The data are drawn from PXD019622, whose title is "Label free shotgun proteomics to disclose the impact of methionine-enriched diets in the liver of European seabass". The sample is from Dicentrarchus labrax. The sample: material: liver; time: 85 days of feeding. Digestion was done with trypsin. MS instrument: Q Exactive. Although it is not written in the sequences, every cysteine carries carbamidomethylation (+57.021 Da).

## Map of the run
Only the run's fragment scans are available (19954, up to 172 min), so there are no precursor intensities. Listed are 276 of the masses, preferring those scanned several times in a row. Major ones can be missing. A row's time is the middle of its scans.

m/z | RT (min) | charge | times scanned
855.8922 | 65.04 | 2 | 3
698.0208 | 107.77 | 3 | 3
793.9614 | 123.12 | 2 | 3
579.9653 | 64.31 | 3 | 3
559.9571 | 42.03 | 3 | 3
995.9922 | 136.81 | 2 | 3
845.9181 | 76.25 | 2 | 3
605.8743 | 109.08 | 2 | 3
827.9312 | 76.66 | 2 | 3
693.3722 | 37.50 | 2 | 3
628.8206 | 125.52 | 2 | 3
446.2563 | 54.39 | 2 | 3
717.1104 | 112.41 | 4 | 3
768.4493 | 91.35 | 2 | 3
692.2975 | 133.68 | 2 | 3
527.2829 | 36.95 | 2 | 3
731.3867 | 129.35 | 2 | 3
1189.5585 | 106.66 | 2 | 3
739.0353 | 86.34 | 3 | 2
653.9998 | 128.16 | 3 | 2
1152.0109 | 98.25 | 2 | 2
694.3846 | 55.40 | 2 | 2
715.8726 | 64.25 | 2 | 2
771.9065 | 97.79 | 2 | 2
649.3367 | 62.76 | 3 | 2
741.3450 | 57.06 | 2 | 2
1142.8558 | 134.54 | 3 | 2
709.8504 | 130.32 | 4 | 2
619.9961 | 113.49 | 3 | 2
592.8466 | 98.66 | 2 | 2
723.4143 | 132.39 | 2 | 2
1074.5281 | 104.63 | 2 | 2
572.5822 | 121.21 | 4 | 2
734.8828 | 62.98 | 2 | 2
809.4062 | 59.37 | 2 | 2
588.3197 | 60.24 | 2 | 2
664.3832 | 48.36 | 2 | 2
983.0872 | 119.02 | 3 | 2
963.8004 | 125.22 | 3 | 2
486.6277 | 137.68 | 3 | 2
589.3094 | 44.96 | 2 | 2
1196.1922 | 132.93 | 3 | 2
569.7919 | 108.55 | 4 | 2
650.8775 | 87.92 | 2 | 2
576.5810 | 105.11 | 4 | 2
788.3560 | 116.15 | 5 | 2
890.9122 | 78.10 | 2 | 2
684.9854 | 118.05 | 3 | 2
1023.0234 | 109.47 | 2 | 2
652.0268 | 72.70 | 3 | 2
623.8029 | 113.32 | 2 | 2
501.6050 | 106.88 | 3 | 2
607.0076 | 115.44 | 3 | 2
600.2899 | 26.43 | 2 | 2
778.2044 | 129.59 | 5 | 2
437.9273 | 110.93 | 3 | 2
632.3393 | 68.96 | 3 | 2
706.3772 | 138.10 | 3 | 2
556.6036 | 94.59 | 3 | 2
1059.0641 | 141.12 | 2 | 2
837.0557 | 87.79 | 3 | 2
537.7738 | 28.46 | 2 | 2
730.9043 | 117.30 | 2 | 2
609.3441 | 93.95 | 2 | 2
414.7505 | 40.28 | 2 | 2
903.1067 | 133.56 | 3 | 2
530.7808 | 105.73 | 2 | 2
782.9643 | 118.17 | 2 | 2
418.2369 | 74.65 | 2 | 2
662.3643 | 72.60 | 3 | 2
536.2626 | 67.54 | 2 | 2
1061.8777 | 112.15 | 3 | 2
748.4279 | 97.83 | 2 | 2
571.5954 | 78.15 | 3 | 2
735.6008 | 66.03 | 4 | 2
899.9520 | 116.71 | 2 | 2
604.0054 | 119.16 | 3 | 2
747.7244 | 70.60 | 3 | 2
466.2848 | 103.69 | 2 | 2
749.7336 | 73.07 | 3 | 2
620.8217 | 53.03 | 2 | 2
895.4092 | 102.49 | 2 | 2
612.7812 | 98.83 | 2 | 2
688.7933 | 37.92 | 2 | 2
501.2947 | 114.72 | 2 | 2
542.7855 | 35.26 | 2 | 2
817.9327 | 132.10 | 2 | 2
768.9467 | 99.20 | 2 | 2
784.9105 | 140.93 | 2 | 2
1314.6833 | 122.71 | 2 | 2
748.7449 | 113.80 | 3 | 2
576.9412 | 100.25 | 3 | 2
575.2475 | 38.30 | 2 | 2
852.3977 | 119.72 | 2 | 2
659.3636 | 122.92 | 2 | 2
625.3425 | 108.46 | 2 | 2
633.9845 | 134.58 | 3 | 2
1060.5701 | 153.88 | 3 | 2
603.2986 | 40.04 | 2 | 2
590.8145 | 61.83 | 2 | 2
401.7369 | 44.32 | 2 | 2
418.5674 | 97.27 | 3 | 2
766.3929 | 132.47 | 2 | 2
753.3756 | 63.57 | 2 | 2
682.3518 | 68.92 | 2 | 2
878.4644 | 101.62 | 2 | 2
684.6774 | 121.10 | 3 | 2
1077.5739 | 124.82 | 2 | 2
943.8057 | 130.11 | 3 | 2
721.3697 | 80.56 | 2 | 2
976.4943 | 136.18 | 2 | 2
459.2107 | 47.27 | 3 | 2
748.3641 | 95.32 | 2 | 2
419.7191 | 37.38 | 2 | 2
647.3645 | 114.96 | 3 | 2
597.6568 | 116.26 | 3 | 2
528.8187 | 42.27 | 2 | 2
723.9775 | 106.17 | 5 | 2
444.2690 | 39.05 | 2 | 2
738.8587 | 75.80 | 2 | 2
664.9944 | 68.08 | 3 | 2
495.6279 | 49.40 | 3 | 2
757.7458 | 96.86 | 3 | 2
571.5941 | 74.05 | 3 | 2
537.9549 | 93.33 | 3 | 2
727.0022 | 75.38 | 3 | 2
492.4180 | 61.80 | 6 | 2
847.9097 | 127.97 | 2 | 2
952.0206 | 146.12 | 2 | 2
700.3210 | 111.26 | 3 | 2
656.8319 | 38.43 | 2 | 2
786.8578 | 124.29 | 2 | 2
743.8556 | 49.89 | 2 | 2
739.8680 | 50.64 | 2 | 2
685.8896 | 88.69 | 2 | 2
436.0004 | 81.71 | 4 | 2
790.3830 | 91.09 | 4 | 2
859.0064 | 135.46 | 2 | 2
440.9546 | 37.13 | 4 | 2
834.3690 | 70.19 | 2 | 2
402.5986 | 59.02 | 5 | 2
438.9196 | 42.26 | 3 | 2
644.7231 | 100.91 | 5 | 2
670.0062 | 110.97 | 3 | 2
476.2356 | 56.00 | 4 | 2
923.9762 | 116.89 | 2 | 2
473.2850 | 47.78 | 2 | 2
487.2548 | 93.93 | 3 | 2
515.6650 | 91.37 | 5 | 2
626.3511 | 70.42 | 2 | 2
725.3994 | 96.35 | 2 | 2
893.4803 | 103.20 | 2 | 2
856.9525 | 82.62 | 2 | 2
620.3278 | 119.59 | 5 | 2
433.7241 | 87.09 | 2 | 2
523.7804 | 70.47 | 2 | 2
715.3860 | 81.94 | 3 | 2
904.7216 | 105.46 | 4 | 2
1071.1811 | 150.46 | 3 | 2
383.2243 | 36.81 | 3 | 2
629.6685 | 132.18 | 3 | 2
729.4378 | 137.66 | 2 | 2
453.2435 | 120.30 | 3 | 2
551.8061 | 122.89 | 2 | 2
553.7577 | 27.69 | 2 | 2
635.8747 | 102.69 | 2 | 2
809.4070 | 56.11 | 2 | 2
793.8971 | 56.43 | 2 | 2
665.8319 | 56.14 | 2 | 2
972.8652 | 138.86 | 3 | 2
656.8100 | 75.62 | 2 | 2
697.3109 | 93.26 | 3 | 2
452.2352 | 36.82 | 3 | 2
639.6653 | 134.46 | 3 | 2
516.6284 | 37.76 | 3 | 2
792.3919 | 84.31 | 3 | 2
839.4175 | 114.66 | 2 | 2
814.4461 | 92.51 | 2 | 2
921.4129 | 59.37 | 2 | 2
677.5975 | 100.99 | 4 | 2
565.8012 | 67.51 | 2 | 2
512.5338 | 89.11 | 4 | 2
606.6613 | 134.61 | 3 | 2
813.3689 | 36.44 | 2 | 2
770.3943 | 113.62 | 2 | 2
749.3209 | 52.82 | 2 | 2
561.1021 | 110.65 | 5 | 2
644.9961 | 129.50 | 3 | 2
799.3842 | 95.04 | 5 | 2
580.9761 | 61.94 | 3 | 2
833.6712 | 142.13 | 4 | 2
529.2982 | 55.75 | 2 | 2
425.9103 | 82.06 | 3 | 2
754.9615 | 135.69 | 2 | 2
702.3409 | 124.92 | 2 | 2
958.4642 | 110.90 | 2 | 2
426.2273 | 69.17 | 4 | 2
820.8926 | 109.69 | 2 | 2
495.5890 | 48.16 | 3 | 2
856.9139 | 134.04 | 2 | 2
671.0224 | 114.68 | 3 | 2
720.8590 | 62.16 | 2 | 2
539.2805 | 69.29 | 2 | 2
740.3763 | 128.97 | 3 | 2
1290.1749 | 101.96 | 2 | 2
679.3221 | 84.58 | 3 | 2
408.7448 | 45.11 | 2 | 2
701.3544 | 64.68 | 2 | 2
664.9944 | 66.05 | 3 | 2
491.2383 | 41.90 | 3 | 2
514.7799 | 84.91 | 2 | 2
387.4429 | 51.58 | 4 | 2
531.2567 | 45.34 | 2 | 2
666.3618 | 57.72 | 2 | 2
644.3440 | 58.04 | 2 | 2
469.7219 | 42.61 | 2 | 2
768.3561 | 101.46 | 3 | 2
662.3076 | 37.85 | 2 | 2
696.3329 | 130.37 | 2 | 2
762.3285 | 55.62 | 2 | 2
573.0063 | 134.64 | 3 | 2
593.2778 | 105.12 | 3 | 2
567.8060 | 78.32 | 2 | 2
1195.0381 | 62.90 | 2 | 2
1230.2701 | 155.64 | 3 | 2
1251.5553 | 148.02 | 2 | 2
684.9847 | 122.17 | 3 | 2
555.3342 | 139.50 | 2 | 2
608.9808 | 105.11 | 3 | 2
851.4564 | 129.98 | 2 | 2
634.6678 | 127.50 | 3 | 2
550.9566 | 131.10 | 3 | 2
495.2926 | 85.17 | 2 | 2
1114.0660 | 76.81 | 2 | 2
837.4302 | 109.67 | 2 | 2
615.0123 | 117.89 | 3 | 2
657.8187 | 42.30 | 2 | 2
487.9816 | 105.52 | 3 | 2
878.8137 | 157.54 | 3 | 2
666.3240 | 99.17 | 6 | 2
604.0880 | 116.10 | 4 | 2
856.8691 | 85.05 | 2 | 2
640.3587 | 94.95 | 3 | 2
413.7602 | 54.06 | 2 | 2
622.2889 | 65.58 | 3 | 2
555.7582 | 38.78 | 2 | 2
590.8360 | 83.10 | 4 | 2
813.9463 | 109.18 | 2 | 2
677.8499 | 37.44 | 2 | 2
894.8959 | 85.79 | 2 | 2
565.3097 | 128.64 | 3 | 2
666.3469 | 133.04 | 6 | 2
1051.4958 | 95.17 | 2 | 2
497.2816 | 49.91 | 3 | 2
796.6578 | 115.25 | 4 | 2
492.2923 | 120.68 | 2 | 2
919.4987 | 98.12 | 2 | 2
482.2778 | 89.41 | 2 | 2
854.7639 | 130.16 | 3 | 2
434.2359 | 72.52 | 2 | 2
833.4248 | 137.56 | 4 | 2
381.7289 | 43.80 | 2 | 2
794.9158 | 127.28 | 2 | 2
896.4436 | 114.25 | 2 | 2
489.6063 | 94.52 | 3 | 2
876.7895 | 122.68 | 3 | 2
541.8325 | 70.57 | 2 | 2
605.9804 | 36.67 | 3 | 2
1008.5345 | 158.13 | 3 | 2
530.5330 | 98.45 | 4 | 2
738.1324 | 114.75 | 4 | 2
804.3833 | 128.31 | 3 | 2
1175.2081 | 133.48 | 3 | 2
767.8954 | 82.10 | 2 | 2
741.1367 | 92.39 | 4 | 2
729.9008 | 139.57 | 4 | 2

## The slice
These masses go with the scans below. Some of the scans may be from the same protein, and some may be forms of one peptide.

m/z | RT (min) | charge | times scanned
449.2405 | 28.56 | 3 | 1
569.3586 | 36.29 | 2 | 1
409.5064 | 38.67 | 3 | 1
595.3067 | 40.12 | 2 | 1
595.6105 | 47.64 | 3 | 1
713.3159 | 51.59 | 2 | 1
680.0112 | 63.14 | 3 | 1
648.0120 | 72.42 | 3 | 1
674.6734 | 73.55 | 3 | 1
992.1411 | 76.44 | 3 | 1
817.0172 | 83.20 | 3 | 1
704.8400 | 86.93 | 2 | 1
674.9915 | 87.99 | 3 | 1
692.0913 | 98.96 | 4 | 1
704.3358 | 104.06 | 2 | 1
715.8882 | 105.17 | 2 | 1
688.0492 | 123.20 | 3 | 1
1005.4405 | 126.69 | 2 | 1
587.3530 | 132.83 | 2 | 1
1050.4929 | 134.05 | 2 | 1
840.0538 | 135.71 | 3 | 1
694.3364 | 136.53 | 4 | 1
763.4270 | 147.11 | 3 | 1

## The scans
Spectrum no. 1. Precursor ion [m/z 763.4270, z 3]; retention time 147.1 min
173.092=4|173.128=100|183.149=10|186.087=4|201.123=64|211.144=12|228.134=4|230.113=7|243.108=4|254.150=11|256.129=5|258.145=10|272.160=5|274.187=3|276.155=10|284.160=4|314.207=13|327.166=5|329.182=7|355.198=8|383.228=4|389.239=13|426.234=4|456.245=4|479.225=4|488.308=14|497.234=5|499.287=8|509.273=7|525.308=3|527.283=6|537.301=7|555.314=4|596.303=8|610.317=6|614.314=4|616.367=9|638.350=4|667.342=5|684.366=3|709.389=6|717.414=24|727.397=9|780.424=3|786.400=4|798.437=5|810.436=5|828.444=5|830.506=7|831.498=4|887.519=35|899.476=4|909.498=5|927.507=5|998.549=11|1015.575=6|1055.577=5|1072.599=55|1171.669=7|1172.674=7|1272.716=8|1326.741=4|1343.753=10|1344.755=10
Peak labels:
m/z 276.155: y2 +EK
m/z 389.239: y3 +I
m/z 488.308: y4 +V
m/z 616.367: y5 +Q
m/z 717.414: y6 +T
m/z 830.506: y7 +L
m/z 887.519: y8 +G
m/z 1015.575: y9 +Q
m/z 1072.599: y10 +G
m/z 1171.669: y11 +V
m/z 1272.716: y12 +T
m/z 1343.753: y13 +A
m/z 201.123: b2 +SI
m/z 314.207: b3 +L
m/z 258.145: y2-H2O
m/z 499.287: y9-H2O^2
m/z 1055.577: y10-NH3
m/z 383.228: b4-H2O
m/z 555.314: b6-H2O
m/z 727.397: b8-H2O
m/z 828.444: b9-H2O
m/z 927.507: b10-H2O
m/z 998.549: b11-H2O
m/z 173.128: a2
m/z 173.092: int(TA)
m/z 186.087: int(GQ)
m/z 228.134: int(QV)
m/z 230.113: int(TQ)
m/z 243.108: int(GQG)
m/z 254.150: int(ATV-H2O)
m/z 272.160: int(ATV)
m/z 329.182: int(TQV)
m/z 1172.674: y11 iso1
m/z 1344.755: y13 iso1
Proposed peptide: SILSTATATVATVGQGLTQVIEK
Reliability: 0.99

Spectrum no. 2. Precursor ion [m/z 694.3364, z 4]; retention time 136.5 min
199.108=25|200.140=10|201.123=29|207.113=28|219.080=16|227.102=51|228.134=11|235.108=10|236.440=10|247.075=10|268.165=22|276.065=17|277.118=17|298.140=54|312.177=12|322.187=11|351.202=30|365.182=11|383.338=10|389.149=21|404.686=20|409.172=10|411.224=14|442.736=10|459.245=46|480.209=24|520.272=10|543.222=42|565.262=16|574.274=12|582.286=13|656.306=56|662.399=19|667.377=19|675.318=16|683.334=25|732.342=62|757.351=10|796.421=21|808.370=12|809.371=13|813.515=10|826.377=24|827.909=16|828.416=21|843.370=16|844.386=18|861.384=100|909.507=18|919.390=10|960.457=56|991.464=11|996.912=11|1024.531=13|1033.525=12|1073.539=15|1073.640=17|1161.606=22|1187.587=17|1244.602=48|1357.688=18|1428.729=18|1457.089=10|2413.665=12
Peak labels:
m/z 312.177: y2 +HR
m/z 459.245: y3 +F
m/z 574.274: y4 +D
m/z 675.318: y5 +T
m/z 732.342: y6 +G
m/z 861.384: y7 +E
m/z 960.457: y8 +V
m/z 1073.539: y9 +L
m/z 1187.587: y10 +N
m/z 1244.602: y11 +G
m/z 1357.688: y12 +L
m/z 1428.729: y13 +A
m/z 827.909: y15^2 +PE
m/z 389.149: b3 +ICD
m/z 543.222: b5 +PG
m/z 656.306: b6 +L
m/z 757.351: b7 +T
m/z 844.386: b8 +S
m/z 991.464: b9 +F
m/z 843.370: y7-H2O
m/z 826.377: b8-H2O
m/z 199.108: int(EP-CO)
m/z 200.140: int(NL-CO)
m/z 207.113: int(SF-CO)
m/z 227.102: int(EP)
m/z 228.134: int(NL)
m/z 235.108: int(SF)
m/z 268.165: int(PGL)
m/z 276.065: int(CD)
m/z 277.118: int(FE)
m/z 298.140: int(PEA)
m/z 411.224: int(PEAL)
m/z 582.286: int(PEALGN)
m/z 828.416: y15^2 iso1
Proposed peptide: ICDPGLTSFEPEALGNLVEGTDFHR
Reliability: 0.90

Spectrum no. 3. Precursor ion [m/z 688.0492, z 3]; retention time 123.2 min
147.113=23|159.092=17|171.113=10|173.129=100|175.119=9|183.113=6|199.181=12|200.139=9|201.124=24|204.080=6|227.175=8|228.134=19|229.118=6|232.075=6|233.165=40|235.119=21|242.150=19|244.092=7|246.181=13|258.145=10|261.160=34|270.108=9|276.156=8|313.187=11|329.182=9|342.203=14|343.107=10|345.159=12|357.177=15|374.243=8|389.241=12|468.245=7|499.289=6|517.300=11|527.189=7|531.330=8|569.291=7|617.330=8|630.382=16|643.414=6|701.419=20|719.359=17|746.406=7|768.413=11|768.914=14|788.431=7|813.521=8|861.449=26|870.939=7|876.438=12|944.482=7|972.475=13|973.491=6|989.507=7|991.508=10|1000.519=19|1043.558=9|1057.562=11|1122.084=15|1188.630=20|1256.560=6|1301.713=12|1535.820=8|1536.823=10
Peak labels:
m/z 147.113: y1 +K
m/z 246.181: y2 +V
m/z 173.129: y3^2 +V
m/z 531.330: y4 +W
m/z 788.431: y6 +QE
m/z 1188.630: y10
m/z 1301.713: y11 +I
m/z 1535.820: y13 +PH
m/z 768.413: y13^2
m/z 201.124: b2 +TV
m/z 329.182: b3 +Q
m/z 183.113: b2-H2O
m/z 313.187: int(AIQ)
m/z 159.092: Imm-W
m/z 768.914: y13^2 iso1
m/z 1536.823: y13 iso1
Proposed peptide: TVQVVPHITDAIQEWVVK
Reliability: 0.99

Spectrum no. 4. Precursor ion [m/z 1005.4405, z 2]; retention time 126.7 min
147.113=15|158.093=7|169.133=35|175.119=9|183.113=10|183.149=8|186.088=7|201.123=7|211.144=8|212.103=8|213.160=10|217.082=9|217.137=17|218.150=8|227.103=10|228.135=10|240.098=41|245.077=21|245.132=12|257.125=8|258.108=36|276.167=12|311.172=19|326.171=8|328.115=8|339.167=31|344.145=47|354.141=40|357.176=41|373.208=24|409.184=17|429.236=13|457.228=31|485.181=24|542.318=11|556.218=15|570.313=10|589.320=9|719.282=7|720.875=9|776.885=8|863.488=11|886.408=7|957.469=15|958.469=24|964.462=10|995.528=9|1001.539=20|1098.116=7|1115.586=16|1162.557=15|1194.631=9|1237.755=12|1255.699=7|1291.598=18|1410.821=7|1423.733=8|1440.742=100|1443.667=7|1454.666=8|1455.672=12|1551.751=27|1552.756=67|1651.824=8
Peak labels:
m/z 147.113: y1 +K
m/z 218.150: y2 +A
m/z 589.320: y5 +LEE
m/z 886.408: y7 +CH
m/z 1162.557: y9 +YL
m/z 1291.598: y10 +E
m/z 1454.666: y11 +Y
m/z 240.098: b2 +(-17.03)-QQ
m/z 354.141: b3 +N
m/z 485.181: b4 +M
m/z 556.218: b5 +A
m/z 719.282: b6 +Y
m/z 201.123: y2-NH3
m/z 212.103: a2
m/z 1455.672: y11 iso1
Proposed peptide: (-17.03)-QQNMAYEYLCHLEEAK
Reliability: 0.99

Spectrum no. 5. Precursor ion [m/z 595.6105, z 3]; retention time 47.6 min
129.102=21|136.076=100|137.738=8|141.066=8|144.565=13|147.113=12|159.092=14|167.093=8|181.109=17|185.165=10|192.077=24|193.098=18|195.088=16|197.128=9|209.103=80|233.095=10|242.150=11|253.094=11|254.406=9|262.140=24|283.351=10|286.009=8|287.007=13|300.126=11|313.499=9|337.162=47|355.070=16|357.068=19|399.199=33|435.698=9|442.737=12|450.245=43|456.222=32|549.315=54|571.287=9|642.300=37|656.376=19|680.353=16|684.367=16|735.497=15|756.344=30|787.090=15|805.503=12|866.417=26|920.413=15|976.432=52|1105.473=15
Peak labels:
m/z 147.113: y1 +K
m/z 262.140: y2 +D
m/z 399.199: y3 +H
m/z 456.222: y4 +G
m/z 642.300: y5 +W
m/z 756.344: y6 +N
m/z 976.432: y8 +GY
m/z 1105.473: y9 +E
m/z 209.103: b2 +AH
m/z 337.162: b3 +Q
m/z 450.245: b4 +L
m/z 549.315: b5 +V
m/z 680.353: b6 +M
m/z 866.417: b8 +EG
m/z 129.102: y1-H2O
m/z 181.109: a2
m/z 167.093: int(GH-CO)
m/z 195.088: int(GH)
m/z 242.150: int(QL)
m/z 253.094: int(HD)
m/z 136.076: Imm-Y
m/z 159.092: Imm-W
Proposed peptide: AHQLVMEGYNWGHDK
Reliability: 0.99

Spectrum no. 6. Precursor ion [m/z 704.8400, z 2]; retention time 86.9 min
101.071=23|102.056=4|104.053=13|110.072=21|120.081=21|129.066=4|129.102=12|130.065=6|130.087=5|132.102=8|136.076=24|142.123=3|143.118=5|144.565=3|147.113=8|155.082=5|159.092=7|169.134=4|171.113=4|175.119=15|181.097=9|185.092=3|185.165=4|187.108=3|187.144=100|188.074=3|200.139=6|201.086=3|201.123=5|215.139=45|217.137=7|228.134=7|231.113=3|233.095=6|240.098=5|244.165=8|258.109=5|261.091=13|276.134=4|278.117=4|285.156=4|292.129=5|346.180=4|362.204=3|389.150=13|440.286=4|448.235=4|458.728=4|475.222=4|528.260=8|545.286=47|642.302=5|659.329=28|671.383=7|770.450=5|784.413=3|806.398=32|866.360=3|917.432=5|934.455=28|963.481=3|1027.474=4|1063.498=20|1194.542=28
Peak labels:
m/z 175.119: y1 +R
m/z 448.235: y3 +CL
m/z 545.286: y4 +P
m/z 659.329: y5 +N
m/z 806.398: y6 +F
m/z 934.455: y7 +Q
m/z 1063.498: y8 +E
m/z 1194.542: y9 +M
m/z 215.139: b2 +TI
m/z 346.180: b3 +M
m/z 475.222: b4 +E
m/z 528.260: y4-NH3
m/z 642.302: y5-NH3
m/z 917.432: y7-NH3
m/z 187.144: a2
m/z 233.095: int(ME-CO)
m/z 240.098: int(EQ-H2O)
m/z 258.109: int(EQ)
m/z 261.091: int(ME)
m/z 276.134: int(QF)
m/z 389.150: int(MEQ)
m/z 101.071: Imm-Q
m/z 102.056: Imm-E
m/z 104.053: Imm-M
m/z 120.081: Imm-F
Proposed peptide: TIMEQFNPCLR
Reliability: 0.99

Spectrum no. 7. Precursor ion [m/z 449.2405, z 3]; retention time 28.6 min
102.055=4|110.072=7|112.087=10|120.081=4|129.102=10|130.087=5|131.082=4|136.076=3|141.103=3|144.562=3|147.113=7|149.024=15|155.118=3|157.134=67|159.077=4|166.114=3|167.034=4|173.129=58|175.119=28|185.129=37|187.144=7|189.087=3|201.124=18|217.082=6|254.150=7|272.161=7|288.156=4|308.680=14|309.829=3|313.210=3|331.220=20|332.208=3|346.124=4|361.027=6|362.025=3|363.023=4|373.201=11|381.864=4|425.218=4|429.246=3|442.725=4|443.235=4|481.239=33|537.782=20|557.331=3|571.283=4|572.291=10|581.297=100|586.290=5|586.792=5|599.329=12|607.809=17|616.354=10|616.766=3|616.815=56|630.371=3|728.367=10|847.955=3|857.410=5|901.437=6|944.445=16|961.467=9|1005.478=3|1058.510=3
Peak labels:
m/z 175.119: y1 +R
m/z 331.220: y2 +R
m/z 166.114: y2^2
m/z 616.354: y5 +GVE
m/z 308.680: y5^2
m/z 373.201: y6^2 +E
m/z 961.467: y8 +SE
m/z 481.239: y8^2
m/z 537.782: y9^2 +I
m/z 581.297: y10^2 +S
m/z 616.815: y11^2 +A
m/z 185.129: b2 +LA
m/z 272.161: b3 +S
m/z 313.210: y2-H2O
m/z 599.329: y5-NH3
m/z 728.367: y6-NH3
m/z 857.410: y7-NH3
m/z 944.445: y8-NH3
m/z 572.291: y10-H2O^2
m/z 607.809: y11-H2O^2
m/z 254.150: b3-H2O
m/z 157.134: a2
m/z 443.235: p-H2O^3
m/z 131.082: int(AS-CO)
m/z 159.077: int(AS)
m/z 173.129: int(SI-CO)
m/z 189.087: int(SE-CO)
m/z 201.124: int(SI)
m/z 217.082: int(SE)
m/z 288.156: int(SIS)
m/z 346.124: int(SEE)
m/z 102.055: Imm-E
m/z 112.087: Imm-R-NH3
Proposed peptide: LASISEEGVERR
Reliability: 0.99

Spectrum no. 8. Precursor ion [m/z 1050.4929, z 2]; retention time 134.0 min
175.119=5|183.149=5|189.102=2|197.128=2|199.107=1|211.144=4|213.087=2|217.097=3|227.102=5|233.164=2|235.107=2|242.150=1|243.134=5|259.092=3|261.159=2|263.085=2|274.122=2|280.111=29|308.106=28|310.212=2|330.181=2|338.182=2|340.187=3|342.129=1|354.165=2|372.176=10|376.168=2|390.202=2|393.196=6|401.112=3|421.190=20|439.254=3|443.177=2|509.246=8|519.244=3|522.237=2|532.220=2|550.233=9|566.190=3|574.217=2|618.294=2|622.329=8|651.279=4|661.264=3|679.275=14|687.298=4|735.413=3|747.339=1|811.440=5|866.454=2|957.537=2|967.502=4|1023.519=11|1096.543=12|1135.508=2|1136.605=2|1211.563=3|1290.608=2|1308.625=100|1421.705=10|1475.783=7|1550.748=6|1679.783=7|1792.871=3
Peak labels:
m/z 175.119: y1 +R
m/z 338.182: y2 +Y
m/z 509.246: y4 +GN
m/z 622.329: y5 +I
m/z 735.413: y6 +I
m/z 866.454: y7 +M
m/z 967.502: y8 +T
m/z 1096.543: y9 +E
m/z 1211.563: y10 +D
m/z 1308.625: y11 +P
m/z 1421.705: y12 +I
m/z 1550.748: y13 +E
m/z 1679.783: y14 +E
m/z 1792.871: y15 +I
m/z 308.106: b2 +CF
m/z 421.190: b3 +I
m/z 550.233: b4 +E
m/z 679.275: b5 +E
m/z 1290.608: y11-H2O
m/z 532.220: b4-H2O
m/z 661.264: b5-H2O
m/z 280.111: a2
m/z 393.196: a3
m/z 522.237: a4
m/z 651.279: a5
m/z 183.149: int(IP-CO)
m/z 211.144: int(IP)
m/z 213.087: int(PD)
m/z 233.164: int(FI-CO)
m/z 243.134: int(IE)
m/z 259.092: int(EE)
m/z 261.159: int(FI)
m/z 340.187: int(EIP)
m/z 342.129: int(PDE)
m/z 354.165: int(IEE-H2O)
m/z 372.176: int(IEE)
m/z 390.202: int(FIE)
m/z 443.177: int(PDET)
m/z 519.244: int(FIEE)
m/z 574.217: int(PDETM)
m/z 687.298: int(PDETMI)
Proposed peptide: CFIEEIPDETMIIGNYR
Reliability: 0.99

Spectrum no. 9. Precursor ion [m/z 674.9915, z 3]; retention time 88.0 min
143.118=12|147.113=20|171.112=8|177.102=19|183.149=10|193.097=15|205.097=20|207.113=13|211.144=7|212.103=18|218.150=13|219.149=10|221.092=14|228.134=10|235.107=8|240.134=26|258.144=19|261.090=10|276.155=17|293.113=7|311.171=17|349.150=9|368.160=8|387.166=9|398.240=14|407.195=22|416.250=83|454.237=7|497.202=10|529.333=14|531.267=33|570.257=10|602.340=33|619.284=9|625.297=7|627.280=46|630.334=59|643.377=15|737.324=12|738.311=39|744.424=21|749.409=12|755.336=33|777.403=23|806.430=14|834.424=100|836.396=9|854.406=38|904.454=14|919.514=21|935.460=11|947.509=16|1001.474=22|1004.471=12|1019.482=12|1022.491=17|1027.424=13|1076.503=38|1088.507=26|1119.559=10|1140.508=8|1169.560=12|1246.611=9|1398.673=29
Peak labels:
m/z 147.113: y1 +K
m/z 276.155: y2 +E
m/z 407.195: y3 +M
m/z 570.257: y4 +Y
m/z 627.280: y5 +G
m/z 755.336: y6 +Q
m/z 854.406: y7 +V
m/z 1001.474: y8 +F
m/z 1088.507: y9 +S
m/z 1398.673: y12 +PNV
m/z 205.097: b2 +FG
m/z 368.160: b3 +Y
m/z 497.202: b4 +E
m/z 625.297: b5 +K
m/z 836.396: b7 +PN
m/z 935.460: b8 +V
m/z 1022.491: b9 +S
m/z 1169.560: b10 +F
m/z 258.144: y2-H2O
m/z 737.324: y6-H2O
m/z 738.311: y6-NH3
m/z 177.102: a2
m/z 311.171: int(PNV)
m/z 349.150: int(QGY)
Proposed peptide: FGYEKPNVSFVQGYMEK
Reliability: 0.99

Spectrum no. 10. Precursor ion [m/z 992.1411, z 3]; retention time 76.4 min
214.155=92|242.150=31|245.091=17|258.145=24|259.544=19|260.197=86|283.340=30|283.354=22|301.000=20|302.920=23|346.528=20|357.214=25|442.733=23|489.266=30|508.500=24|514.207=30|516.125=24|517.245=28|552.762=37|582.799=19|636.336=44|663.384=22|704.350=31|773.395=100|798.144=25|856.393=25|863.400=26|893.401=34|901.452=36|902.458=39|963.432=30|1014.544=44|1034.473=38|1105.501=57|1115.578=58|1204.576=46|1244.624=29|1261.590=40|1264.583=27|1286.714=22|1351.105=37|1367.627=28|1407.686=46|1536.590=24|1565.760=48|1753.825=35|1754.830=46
Peak labels:
m/z 260.197: y2 +IK
m/z 489.266: y4 +ND
m/z 636.336: y5 +F
m/z 773.395: y6 +H
m/z 901.452: y7 +Q
m/z 1014.544: y8 +I
m/z 1115.578: y9 +T
m/z 1244.624: y10 +E
m/z 1407.686: y11 +Y
m/z 704.350: y11^2
m/z 1565.760: y13 +GT
m/z 1753.825: y15 +GM
m/z 242.150: b2 +QI
m/z 357.214: y3-H2O
m/z 863.400: b8-NH3
m/z 1034.473: b10-NH3
m/z 517.245: b10-H2O^2
m/z 1105.501: b11-NH3
m/z 552.762: b11-H2O^2
m/z 1204.576: b12-NH3
m/z 1261.590: b13-NH3
m/z 214.155: a2
m/z 258.145: int(IGS)
m/z 514.207: int(HFND)
m/z 902.458: y7 iso1
m/z 1754.830: y15 iso1
Proposed peptide: QIGSTQHQGNAVGMGTYETIQHFNDIK
Reliability: 0.90

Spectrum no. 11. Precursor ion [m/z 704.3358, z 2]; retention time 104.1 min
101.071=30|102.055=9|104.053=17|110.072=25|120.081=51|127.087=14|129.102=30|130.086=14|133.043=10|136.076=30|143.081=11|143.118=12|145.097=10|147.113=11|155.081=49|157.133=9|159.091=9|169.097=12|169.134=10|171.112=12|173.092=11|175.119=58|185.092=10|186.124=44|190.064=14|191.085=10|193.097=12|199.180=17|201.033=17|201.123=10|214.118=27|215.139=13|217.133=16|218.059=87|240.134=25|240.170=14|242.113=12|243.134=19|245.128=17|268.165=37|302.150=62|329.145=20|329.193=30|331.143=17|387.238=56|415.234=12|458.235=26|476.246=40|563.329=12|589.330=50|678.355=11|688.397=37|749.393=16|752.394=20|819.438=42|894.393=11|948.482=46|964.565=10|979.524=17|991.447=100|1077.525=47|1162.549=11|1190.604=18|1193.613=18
Peak labels:
m/z 175.119: y1 +R
m/z 476.246: y4 +SVD
m/z 589.330: y5 +L
m/z 688.397: y6 +V
m/z 819.438: y7 +M
m/z 948.482: y8 +E
m/z 1077.525: y9 +E
m/z 1190.604: y10 +I
m/z 218.059: b2 +GC
m/z 331.143: b3 +I
m/z 458.235: y4-H2O
m/z 190.064: a2
m/z 102.055: Imm-E
m/z 104.053: Imm-M
m/z 133.043: Imm-C(cam)
Proposed peptide: GCIEEMVLSVDR
Reliability: 0.99

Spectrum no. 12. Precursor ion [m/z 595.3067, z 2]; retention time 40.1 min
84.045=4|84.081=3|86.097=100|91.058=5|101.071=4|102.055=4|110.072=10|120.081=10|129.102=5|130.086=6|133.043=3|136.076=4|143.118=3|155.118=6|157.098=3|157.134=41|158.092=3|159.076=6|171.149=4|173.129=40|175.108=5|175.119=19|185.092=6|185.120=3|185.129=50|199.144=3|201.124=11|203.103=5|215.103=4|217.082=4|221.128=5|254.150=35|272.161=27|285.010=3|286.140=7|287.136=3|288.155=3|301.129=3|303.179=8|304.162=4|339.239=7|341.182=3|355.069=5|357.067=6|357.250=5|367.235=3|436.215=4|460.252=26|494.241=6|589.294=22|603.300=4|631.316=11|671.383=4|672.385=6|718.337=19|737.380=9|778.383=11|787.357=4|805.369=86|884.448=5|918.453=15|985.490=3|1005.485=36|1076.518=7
Relative to scan 7, the neutral mass is about 156.10 Da lighter. Shared peaks include scan 7's b2, b3 and y1. Shifted by that mass: that scan's y5 to 460.252 (y4 here), y8 to 805.369 (y7 here).
Peak labels:
m/z 175.119: y1 +R
m/z 304.162: y2 +E
m/z 460.252: y4 +GV
m/z 589.294: y5 +E
m/z 718.337: y6 +E
m/z 805.369: y7 +S
m/z 918.453: y8 +I
m/z 1005.485: y9 +S
m/z 1076.518: y10 +A
m/z 185.129: b2 +LA
m/z 272.161: b3 +S
m/z 158.092: y1-NH3
m/z 287.136: y2-NH3
m/z 787.357: y7-H2O
m/z 494.241: y9-H2O^2
m/z 254.150: b3-H2O
m/z 367.235: b4-H2O
m/z 157.134: a2
m/z 129.102: int(GV-CO)
m/z 157.098: int(GV)
m/z 159.076: int(AS)
m/z 173.129: int(SI-CO)
m/z 201.124: int(SI)
m/z 217.082: int(SE)
m/z 286.140: int(EGV)
m/z 288.155: int(SIS)
m/z 84.045: Imm-E-H2O
m/z 86.097: Imm-L/I
m/z 102.055: Imm-E
Proposed peptide: LASISEEGVER
Reliability: 0.99

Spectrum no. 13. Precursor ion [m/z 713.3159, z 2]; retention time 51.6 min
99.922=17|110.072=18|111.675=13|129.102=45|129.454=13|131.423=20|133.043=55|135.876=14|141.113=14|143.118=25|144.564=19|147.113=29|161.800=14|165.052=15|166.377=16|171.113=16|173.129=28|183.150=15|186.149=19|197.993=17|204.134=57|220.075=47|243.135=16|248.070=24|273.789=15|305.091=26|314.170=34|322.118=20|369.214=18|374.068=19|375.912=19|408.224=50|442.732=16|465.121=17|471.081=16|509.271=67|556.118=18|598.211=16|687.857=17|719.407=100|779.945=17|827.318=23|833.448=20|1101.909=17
Peak labels:
m/z 147.113: y1 +K
m/z 204.134: y2 +G
m/z 408.224: y4 +GF
m/z 509.271: y5 +T
m/z 719.407: y7 +PI
m/z 833.448: y8 +N
m/z 248.070: b2 +CS
m/z 305.091: b3 +G
m/z 465.121: b4 +C
m/z 129.102: y1-H2O
m/z 133.043: a1
m/z 220.075: a2
m/z 369.214: int(PITG)
Proposed peptide: CSGCQNPITGFGK
Reliability: 0.99

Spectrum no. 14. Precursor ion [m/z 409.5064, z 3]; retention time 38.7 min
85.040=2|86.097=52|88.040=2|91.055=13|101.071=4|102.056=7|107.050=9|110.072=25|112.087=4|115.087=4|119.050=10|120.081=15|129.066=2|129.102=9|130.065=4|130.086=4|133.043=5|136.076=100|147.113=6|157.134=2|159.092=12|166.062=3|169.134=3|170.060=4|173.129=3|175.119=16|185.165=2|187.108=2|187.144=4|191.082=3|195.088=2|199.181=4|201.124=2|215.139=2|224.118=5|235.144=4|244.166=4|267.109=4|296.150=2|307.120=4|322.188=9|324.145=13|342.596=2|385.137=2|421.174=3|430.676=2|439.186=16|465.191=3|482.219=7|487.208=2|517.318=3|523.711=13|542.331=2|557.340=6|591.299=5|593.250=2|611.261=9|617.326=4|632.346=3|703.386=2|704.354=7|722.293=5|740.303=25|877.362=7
Peak labels:
m/z 175.119: y1 +R
m/z 322.188: y2 +F
m/z 482.219: y3 +C
m/z 611.261: y4 +E
m/z 740.303: y5 +E
m/z 877.362: y6 +H
m/z 439.186: y6^2
m/z 487.208: b3 +YWH
m/z 465.191: y3-NH3
m/z 593.250: y4-H2O
m/z 722.293: y5-H2O
m/z 430.676: y6-NH3^2
m/z 523.711: y7-NH3^2
m/z 267.109: int(HE)
m/z 296.150: int(WH-CO)
m/z 324.145: int(WH)
m/z 102.056: Imm-E
m/z 110.072: Imm-H
m/z 112.087: Imm-R-NH3
m/z 120.081: Imm-F
m/z 133.043: Imm-C(cam)
m/z 136.076: Imm-Y
m/z 159.092: Imm-W
Proposed peptide: YWHEECFR
Reliability: 0.99

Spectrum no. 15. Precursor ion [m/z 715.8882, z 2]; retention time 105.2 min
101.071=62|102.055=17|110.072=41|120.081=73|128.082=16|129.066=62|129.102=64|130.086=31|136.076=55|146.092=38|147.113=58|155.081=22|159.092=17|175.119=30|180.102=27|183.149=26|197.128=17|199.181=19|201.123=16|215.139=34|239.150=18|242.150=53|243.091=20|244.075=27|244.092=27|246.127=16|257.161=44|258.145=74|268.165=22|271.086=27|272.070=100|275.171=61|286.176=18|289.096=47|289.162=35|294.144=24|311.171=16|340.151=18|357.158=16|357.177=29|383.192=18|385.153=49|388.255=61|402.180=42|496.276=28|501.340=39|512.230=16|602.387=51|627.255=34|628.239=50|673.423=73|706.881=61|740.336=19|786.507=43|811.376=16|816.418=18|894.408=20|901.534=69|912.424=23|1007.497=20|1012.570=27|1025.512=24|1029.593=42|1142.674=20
Peak labels:
m/z 147.113: y1 +K
m/z 275.171: y2 +Q
m/z 388.255: y3 +I
m/z 501.340: y4 +L
m/z 602.387: y5 +T
m/z 673.423: y6 +A
m/z 786.507: y7 +L
m/z 901.534: y8 +D
m/z 1029.593: y9 +Q
m/z 1142.674: y10 +L
m/z 289.096: b2 +QC
m/z 402.180: b3 +L
m/z 129.102: y1-H2O
m/z 130.086: y1-NH3
m/z 257.161: y2-H2O
m/z 258.145: y2-NH3
m/z 1012.570: y9-NH3
m/z 271.086: b2-H2O
m/z 272.070: b2-NH3
m/z 385.153: b3-NH3
m/z 512.230: b4-H2O
m/z 627.255: b5-H2O
m/z 628.239: b5-NH3
m/z 740.336: b6-H2O
m/z 811.376: b7-H2O
m/z 912.424: b8-H2O
m/z 1025.512: b9-H2O
m/z 101.071: a1
m/z 706.881: p-H2O^2
m/z 197.128: int(TL-H2O)
m/z 215.139: int(TL)
m/z 242.150: int(LQ)
m/z 244.092: int(QD)
m/z 268.165: int(LAT-H2O)
m/z 286.176: int(LAT)
m/z 357.177: int(LQD)
Proposed peptide: QCLQDLATLIQK
Reliability: 0.99

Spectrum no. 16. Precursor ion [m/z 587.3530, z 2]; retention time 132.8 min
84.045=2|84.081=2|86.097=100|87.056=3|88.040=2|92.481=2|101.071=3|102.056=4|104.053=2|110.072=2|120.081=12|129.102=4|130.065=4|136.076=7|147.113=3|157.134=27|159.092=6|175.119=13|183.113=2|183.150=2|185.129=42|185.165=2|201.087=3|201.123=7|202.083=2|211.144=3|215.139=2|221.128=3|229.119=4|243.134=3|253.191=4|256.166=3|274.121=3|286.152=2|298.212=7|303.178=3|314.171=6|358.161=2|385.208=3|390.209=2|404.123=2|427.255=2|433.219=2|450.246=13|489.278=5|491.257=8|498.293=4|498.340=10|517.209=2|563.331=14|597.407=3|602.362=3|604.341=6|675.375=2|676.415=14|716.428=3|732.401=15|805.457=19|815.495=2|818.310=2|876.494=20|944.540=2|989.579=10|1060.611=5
Peak labels:
m/z 175.119: y1 +R
m/z 303.178: y2 +Q
m/z 450.246: y3 +F
m/z 563.331: y4 +L
m/z 676.415: y5 +L
m/z 805.457: y6 +E
m/z 876.494: y7 +A
m/z 989.579: y8 +L
m/z 1060.611: y9 +A
m/z 185.129: b2 +IA
m/z 298.212: b3 +L
m/z 498.293: b5 +AE
m/z 286.152: y2-NH3
m/z 433.219: y3-NH3
m/z 157.134: a2
m/z 201.087: int(AE)
m/z 215.139: int(EL-CO)
m/z 243.134: int(EL)
m/z 256.166: int(ALA)
m/z 314.171: int(LAE)
m/z 385.208: int(ALAE)
m/z 427.255: int(LAEL)
m/z 84.045: Imm-E-H2O
m/z 86.097: Imm-L/I
m/z 101.071: Imm-Q
m/z 102.056: Imm-E
m/z 120.081: Imm-F
Proposed peptide: IALAELLFQR
Reliability: 0.99
Probable second peptide in the scan: ICDQWDVLGALTQSR [z=3] - b2 274.121, y3 390.209, y4 491.257, b4 517.209, y5 604.341, y6 675.375, y7 732.401, b6 818.310

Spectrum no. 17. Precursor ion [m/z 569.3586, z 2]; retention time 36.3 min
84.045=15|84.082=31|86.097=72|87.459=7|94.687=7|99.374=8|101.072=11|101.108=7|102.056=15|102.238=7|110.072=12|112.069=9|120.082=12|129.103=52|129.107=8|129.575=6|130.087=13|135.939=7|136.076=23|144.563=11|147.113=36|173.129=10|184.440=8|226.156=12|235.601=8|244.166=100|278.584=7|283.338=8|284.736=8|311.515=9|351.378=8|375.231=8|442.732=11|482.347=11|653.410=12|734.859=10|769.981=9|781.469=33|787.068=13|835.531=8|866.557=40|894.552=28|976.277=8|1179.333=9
Peak labels:
m/z 147.113: y1 +K
m/z 244.166: y2 +P
m/z 482.347: b4
m/z 653.410: b6 +GN
m/z 781.469: b7 +Q
m/z 894.552: b8 +L
m/z 129.103: y1-H2O
m/z 130.087: y1-NH3
m/z 226.156: y2-H2O
m/z 866.557: a8
m/z 84.045: Imm-Q-NH3
m/z 84.082: Imm-K-NH3
m/z 86.097: Imm-L/I
m/z 101.072: Imm-Q
m/z 101.108: Imm-K
Proposed peptide: RVLLGNQLPK
Reliability: 0.99

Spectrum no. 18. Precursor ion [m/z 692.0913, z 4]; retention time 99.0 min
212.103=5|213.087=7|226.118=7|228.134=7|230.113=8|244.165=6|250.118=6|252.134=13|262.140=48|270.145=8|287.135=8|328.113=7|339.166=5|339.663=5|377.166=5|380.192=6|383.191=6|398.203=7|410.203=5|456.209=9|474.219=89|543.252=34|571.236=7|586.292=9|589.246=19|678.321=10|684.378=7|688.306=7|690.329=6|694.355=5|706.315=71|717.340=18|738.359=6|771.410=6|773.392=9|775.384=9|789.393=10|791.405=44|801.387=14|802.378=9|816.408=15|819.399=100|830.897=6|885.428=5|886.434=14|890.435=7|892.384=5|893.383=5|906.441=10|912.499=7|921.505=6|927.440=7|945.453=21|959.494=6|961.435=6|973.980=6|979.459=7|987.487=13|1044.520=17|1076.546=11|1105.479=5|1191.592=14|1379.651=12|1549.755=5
Peak labels:
m/z 262.140: y2 +DK
m/z 377.166: y3 +D
m/z 474.219: y4 +P
m/z 589.246: y5 +D
m/z 717.340: y6 +K
m/z 816.408: y7 +V
m/z 945.453: y8 +E
m/z 1044.520: y9 +V
m/z 1191.592: y10 +F
m/z 1379.651: y12 +GM
m/z 690.329: y12^2
m/z 1549.755: y14 +GL
m/z 775.384: y14^2
m/z 973.980: y18^2
m/z 543.252: b4
m/z 706.315: b5 +Y
m/z 819.399: b6 +L
m/z 410.203: b6^2
m/z 987.487: b8 +PA
m/z 456.209: y4-H2O
m/z 571.236: y5-H2O
m/z 927.440: y8-H2O
m/z 738.359: y13-NH3^2
m/z 830.897: y15-NH3^2
m/z 688.306: b5-H2O
m/z 801.387: b6-H2O
m/z 802.378: b6-NH3
m/z 678.321: a5
m/z 791.405: a6
m/z 959.494: a8
m/z 212.103: int(TQ-H2O)
m/z 213.087: int(DP)
m/z 228.134: int(GLG)
m/z 230.113: int(TQ)
m/z 252.134: int(PAT-H2O)
m/z 270.145: int(PAT)
m/z 287.135: int(TQG)
m/z 328.113: int(DPD)
m/z 398.203: int(PATQ)
Proposed peptide: QREEYLPATQGLGMFVEVKDPDDK
Reliability: 0.99

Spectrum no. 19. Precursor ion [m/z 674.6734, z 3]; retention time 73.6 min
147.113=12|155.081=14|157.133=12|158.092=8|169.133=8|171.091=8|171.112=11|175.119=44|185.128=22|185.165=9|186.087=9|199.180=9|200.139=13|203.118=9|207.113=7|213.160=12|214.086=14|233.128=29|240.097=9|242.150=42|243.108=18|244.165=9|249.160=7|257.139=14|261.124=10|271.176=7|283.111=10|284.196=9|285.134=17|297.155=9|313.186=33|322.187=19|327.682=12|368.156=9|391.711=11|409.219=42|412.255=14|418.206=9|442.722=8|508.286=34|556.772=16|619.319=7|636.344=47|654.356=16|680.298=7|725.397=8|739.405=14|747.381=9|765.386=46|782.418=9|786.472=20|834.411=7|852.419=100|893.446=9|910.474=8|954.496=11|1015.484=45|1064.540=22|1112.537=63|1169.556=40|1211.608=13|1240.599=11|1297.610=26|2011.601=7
Peak labels:
m/z 175.119: y1 +R
m/z 322.187: y2 +F
m/z 409.219: y3 +S
m/z 508.286: y4 +V
m/z 636.344: y5 +Q
m/z 765.386: y6 +E
m/z 852.419: y7 +S
m/z 1015.484: y8 +Y
m/z 1112.537: y9 +P
m/z 556.772: y9^2
m/z 1169.556: y10 +G
m/z 1240.599: y11 +A
m/z 1297.610: y12 +G
m/z 242.150: b2 +LQ
m/z 313.186: b3 +A
m/z 412.255: b4 +V
m/z 654.356: b6 +NQ
m/z 725.397: b7 +A
m/z 782.418: b8 +G
m/z 910.474: b10 +AG
m/z 158.092: y1-NH3
m/z 619.319: y5-NH3
m/z 747.381: y6-H2O
m/z 834.411: y7-H2O
m/z 893.446: b10-NH3
m/z 155.081: int(GP)
m/z 171.112: int(AV)
m/z 186.087: int(GAG)
m/z 233.128: int(PY-CO)
m/z 243.108: int(NQ)
m/z 261.124: int(PY)
Proposed peptide: LQAVNQAGAGPYSEQVSFR
Reliability: 0.99

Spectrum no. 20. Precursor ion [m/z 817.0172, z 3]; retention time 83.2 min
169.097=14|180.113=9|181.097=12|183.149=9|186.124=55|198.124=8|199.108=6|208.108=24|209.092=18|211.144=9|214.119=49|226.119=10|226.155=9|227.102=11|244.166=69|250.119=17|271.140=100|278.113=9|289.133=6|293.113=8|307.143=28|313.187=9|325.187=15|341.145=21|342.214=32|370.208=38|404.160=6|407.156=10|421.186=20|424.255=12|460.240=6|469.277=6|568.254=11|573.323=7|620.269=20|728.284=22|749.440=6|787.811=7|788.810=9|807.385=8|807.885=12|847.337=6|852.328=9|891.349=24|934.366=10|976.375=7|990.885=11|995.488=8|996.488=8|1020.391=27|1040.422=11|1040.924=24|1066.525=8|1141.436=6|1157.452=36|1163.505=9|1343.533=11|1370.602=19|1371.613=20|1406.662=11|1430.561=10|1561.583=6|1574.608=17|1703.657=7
Peak labels:
m/z 307.143: y2 +CK
m/z 421.186: y3 +N
m/z 568.254: y4 +F
m/z 728.284: y5 +C
m/z 891.349: y6 +Y
m/z 1020.391: y7 +E
m/z 1157.452: y8 +H
m/z 1343.533: y9 +W
m/z 1430.561: y10 +S
m/z 1574.608: y12 +GS
m/z 787.811: y12^2
m/z 1703.657: y13 +E
m/z 852.328: y13^2
m/z 990.885: y15^2 +NY
m/z 1040.422: y16^2 +V
m/z 271.140: b3 +GVN
m/z 370.208: b4 +V
m/z 469.277: b5 +V
m/z 289.133: y2-H2O
m/z 404.160: y3-NH3
m/z 342.214: a4
m/z 313.187: int(VNV)
m/z 407.156: int(NYE)
m/z 1040.924: y16^2 iso1
Proposed peptide: GVNVVNYEGSSWHEYCFNCK
Reliability: 0.99
Probable second peptide in the scan: QPPENAMQYLTDPK [z=2] - b2 226.119, y2 244.166, y4 460.240, y5 573.323, y8 995.488, y9 1066.525, y12 1406.662

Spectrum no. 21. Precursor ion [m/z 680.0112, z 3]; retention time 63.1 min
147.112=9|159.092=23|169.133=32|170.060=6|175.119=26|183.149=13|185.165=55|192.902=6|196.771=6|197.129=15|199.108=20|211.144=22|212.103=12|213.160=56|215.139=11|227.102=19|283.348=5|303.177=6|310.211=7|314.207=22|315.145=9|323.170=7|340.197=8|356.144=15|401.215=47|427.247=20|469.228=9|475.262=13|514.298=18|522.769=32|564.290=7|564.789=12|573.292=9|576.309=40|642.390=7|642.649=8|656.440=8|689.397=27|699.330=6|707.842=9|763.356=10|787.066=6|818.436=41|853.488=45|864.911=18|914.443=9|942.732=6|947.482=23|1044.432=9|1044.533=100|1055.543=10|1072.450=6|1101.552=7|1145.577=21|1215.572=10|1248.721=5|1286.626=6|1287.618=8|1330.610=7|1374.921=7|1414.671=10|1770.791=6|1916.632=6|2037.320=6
Peak labels:
m/z 175.119: y1 +R
m/z 401.215: y3 +PE
m/z 514.298: y4 +L
m/z 642.390: y5 +K
m/z 853.488: y7 +PN
m/z 427.247: y7^2
m/z 1055.543: y9 +SD
m/z 1215.572: y10 +C
m/z 1286.626: y11 +A
m/z 1414.671: y12 +Q
m/z 707.842: y12^2
m/z 864.911: y14^2 +WQ
m/z 914.443: y15^2 +V
m/z 211.144: b2 +IP
m/z 310.211: b3 +V
m/z 699.330: y12-NH3^2
m/z 763.356: y13-NH3^2
m/z 183.149: a2
m/z 340.197: int(PNK)
m/z 159.092: Imm-W
Proposed peptide: IPVWQQACSDPNKLPER
Reliability: 0.99

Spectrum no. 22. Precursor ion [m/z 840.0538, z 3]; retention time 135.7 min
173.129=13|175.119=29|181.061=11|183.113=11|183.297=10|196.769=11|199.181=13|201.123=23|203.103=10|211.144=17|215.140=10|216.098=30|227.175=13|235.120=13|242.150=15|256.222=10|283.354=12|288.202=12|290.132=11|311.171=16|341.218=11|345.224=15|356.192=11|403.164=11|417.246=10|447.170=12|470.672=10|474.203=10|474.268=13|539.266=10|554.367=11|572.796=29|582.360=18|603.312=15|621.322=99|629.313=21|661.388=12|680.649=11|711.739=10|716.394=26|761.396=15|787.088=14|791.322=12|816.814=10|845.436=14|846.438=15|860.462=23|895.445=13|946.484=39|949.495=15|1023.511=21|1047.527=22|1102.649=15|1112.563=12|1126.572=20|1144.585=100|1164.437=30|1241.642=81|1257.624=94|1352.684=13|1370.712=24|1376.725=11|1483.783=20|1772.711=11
Peak labels:
m/z 175.119: y1 +R
m/z 288.202: y2 +L
m/z 345.224: y3 +G
m/z 474.268: y4 +E
m/z 603.312: y5 +E
m/z 716.394: y6 +L
m/z 845.436: y7 +E
m/z 946.484: y8 +T
m/z 1047.527: y9 +T
m/z 1144.585: y10 +P
m/z 572.796: y10^2
m/z 1241.642: y11 +P
m/z 621.322: y11^2
m/z 447.170: b3 +WME
m/z 791.322: b6 +ACL
m/z 1164.437: b9 +DEE
m/z 1126.572: y10-H2O
m/z 290.132: a2
m/z 203.103: int(TT)
m/z 211.144: int(LP)
m/z 474.203: int(EACL)
m/z 846.438: y7 iso1
Proposed peptide: WMEACLDEELPPTTELEEGLR
Reliability: 0.55
Close rivals: WMEACLEEDLPPTTELEEGLR - 0.45
More than one peptide fits the precursor and some of the fragments.

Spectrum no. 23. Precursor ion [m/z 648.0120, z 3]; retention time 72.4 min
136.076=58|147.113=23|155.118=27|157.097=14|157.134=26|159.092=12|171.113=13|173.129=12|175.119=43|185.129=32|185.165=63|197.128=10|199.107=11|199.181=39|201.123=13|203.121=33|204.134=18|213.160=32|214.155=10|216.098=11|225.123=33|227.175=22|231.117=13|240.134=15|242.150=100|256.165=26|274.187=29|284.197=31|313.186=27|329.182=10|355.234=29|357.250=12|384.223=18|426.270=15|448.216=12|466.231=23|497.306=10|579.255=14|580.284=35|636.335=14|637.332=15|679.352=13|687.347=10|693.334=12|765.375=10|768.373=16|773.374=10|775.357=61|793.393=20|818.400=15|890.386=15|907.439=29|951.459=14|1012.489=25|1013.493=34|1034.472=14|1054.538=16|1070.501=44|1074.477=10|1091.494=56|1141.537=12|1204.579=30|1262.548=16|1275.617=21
Peak labels:
m/z 147.113: y1 +K
m/z 204.134: y2 +G
m/z 818.400: y7
m/z 1034.472: y9 +SE
m/z 1091.494: y10 +G
m/z 1204.579: y11 +L
m/z 1275.617: y12 +A
m/z 242.150: b2 +LQ
m/z 355.234: b3 +L
m/z 426.270: b4 +A
m/z 1074.477: y10-NH3
m/z 693.334: y13-H2O^2
m/z 225.123: b2-NH3
m/z 214.155: a2
m/z 313.186: int(QLA)
m/z 329.182: int(ALGS)
m/z 384.223: int(ALQA)
Proposed peptide: LQLALQALGSEEENNKGK
Reliability: 0.99
Probable second peptide in the scan: LLYNNVSNFGR [z=2] - y1 175.119, b2 227.175, y5 580.284, y6 679.352, y7 793.393, y8 907.439, y9 1070.501

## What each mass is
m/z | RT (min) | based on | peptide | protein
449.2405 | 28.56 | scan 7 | LASISEEGVERR | Proteasome subunit beta (A0A8P4G2U1)
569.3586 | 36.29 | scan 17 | RVLLGNQLPK | Proteasome subunit beta (A0A8P4G2U1)
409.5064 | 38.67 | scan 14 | YWHEECFR | Four and a half LIM domains protein 1 (A0A8P4JZM0)
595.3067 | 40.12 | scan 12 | LASISEEGVER | Proteasome subunit beta (A0A8P4G2U1)
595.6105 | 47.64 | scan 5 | AHQLVMEGYNWGHDK | Serine/threonine-protein phosphatase (A0A8C4E592)
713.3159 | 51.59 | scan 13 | CSGCQNPITGFGK | Four and a half LIM domains protein 1 (A0A8P4JZM0)
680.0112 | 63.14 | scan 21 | IPVWQQACSDPNKLPER | baiap2a
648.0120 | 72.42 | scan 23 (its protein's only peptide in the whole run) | LQLALQALGSEEENNKGK | ppfibp1b (rests on one peptide)
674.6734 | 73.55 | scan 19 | LQAVNQAGAGPYSEQVSFR | fndc3ba
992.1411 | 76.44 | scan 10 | QIGSTQHQGNAVGMGTYETIQHFNDIK | lman1
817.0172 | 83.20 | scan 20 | GVNVVNYEGSSWHEYCFNCK | Four and a half LIM domains protein 1 (A0A8P4JZM0)
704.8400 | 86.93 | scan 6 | TIMEQFNPCLR | baiap2a
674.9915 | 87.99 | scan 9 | FGYEKPNVSFVQGYMEK | Arsenite methyltransferase (A0A8C4E4D1)
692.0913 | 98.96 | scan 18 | QREEYLPATQGLGMFVEVKDPDDK | GOLD domain-containing protein (A0A8P4KFT0)
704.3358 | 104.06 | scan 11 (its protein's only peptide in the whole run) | GCIEEMVLSVDR | pdlim1 (rests on one peptide)
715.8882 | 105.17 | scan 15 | QCLQDLATLIQK | myo1b
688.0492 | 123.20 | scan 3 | TVQVVPHITDAIQEWVVK | ctps1a
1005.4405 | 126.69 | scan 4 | (-17.03)-QQNMAYEYLCHLEEAK | iqgap1
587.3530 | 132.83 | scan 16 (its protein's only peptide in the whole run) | IALAELLFQR | Bifunctional lysine-specific demethylase and histidyl-hydroxylase (A0A8C4IEV0) (rests on one peptide)
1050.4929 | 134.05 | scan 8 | CFIEEIPDETMIIGNYR | GOLD domain-containing protein (A0A8P4KFT0)
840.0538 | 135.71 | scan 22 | WMEACLDEELPPTTELEEGLR (uncertain) | iqgap1, if the peptide is right
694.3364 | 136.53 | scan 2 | ICDPGLTSFEPEALGNLVEGTDFHR | camk2d1
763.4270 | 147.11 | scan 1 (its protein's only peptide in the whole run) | SILSTATATVATVGQGLTQVIEK | fam114a2 (rests on one peptide)

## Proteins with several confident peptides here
- Scans 6 and 21: 2 peptides of BAR/IMD domain-containing adapter protein 2 (baiap2a, A0A8C4HL90). These scans cover residues 25-35 and 229-245 of its 555 residues.
- Scans 7, 12 and 17: 3 peptides of Proteasome subunit beta (LOC127359917, A0A8P4G2U1). These scans cover residues 251-271 of its 275 residues.
- Scans 8 and 18: 2 peptides of GOLD domain-containing protein (LOC127374617, A0A8P4KFT0). These scans cover residues 37-53 and 60-83 of its 223 residues.
- Scans 13, 14 and 20: 3 peptides of Four and a half LIM domains protein 1 (LOC127364302, A0A8P4JZM0). These scans cover residues 87-94 and 248-280 of its 306 residues.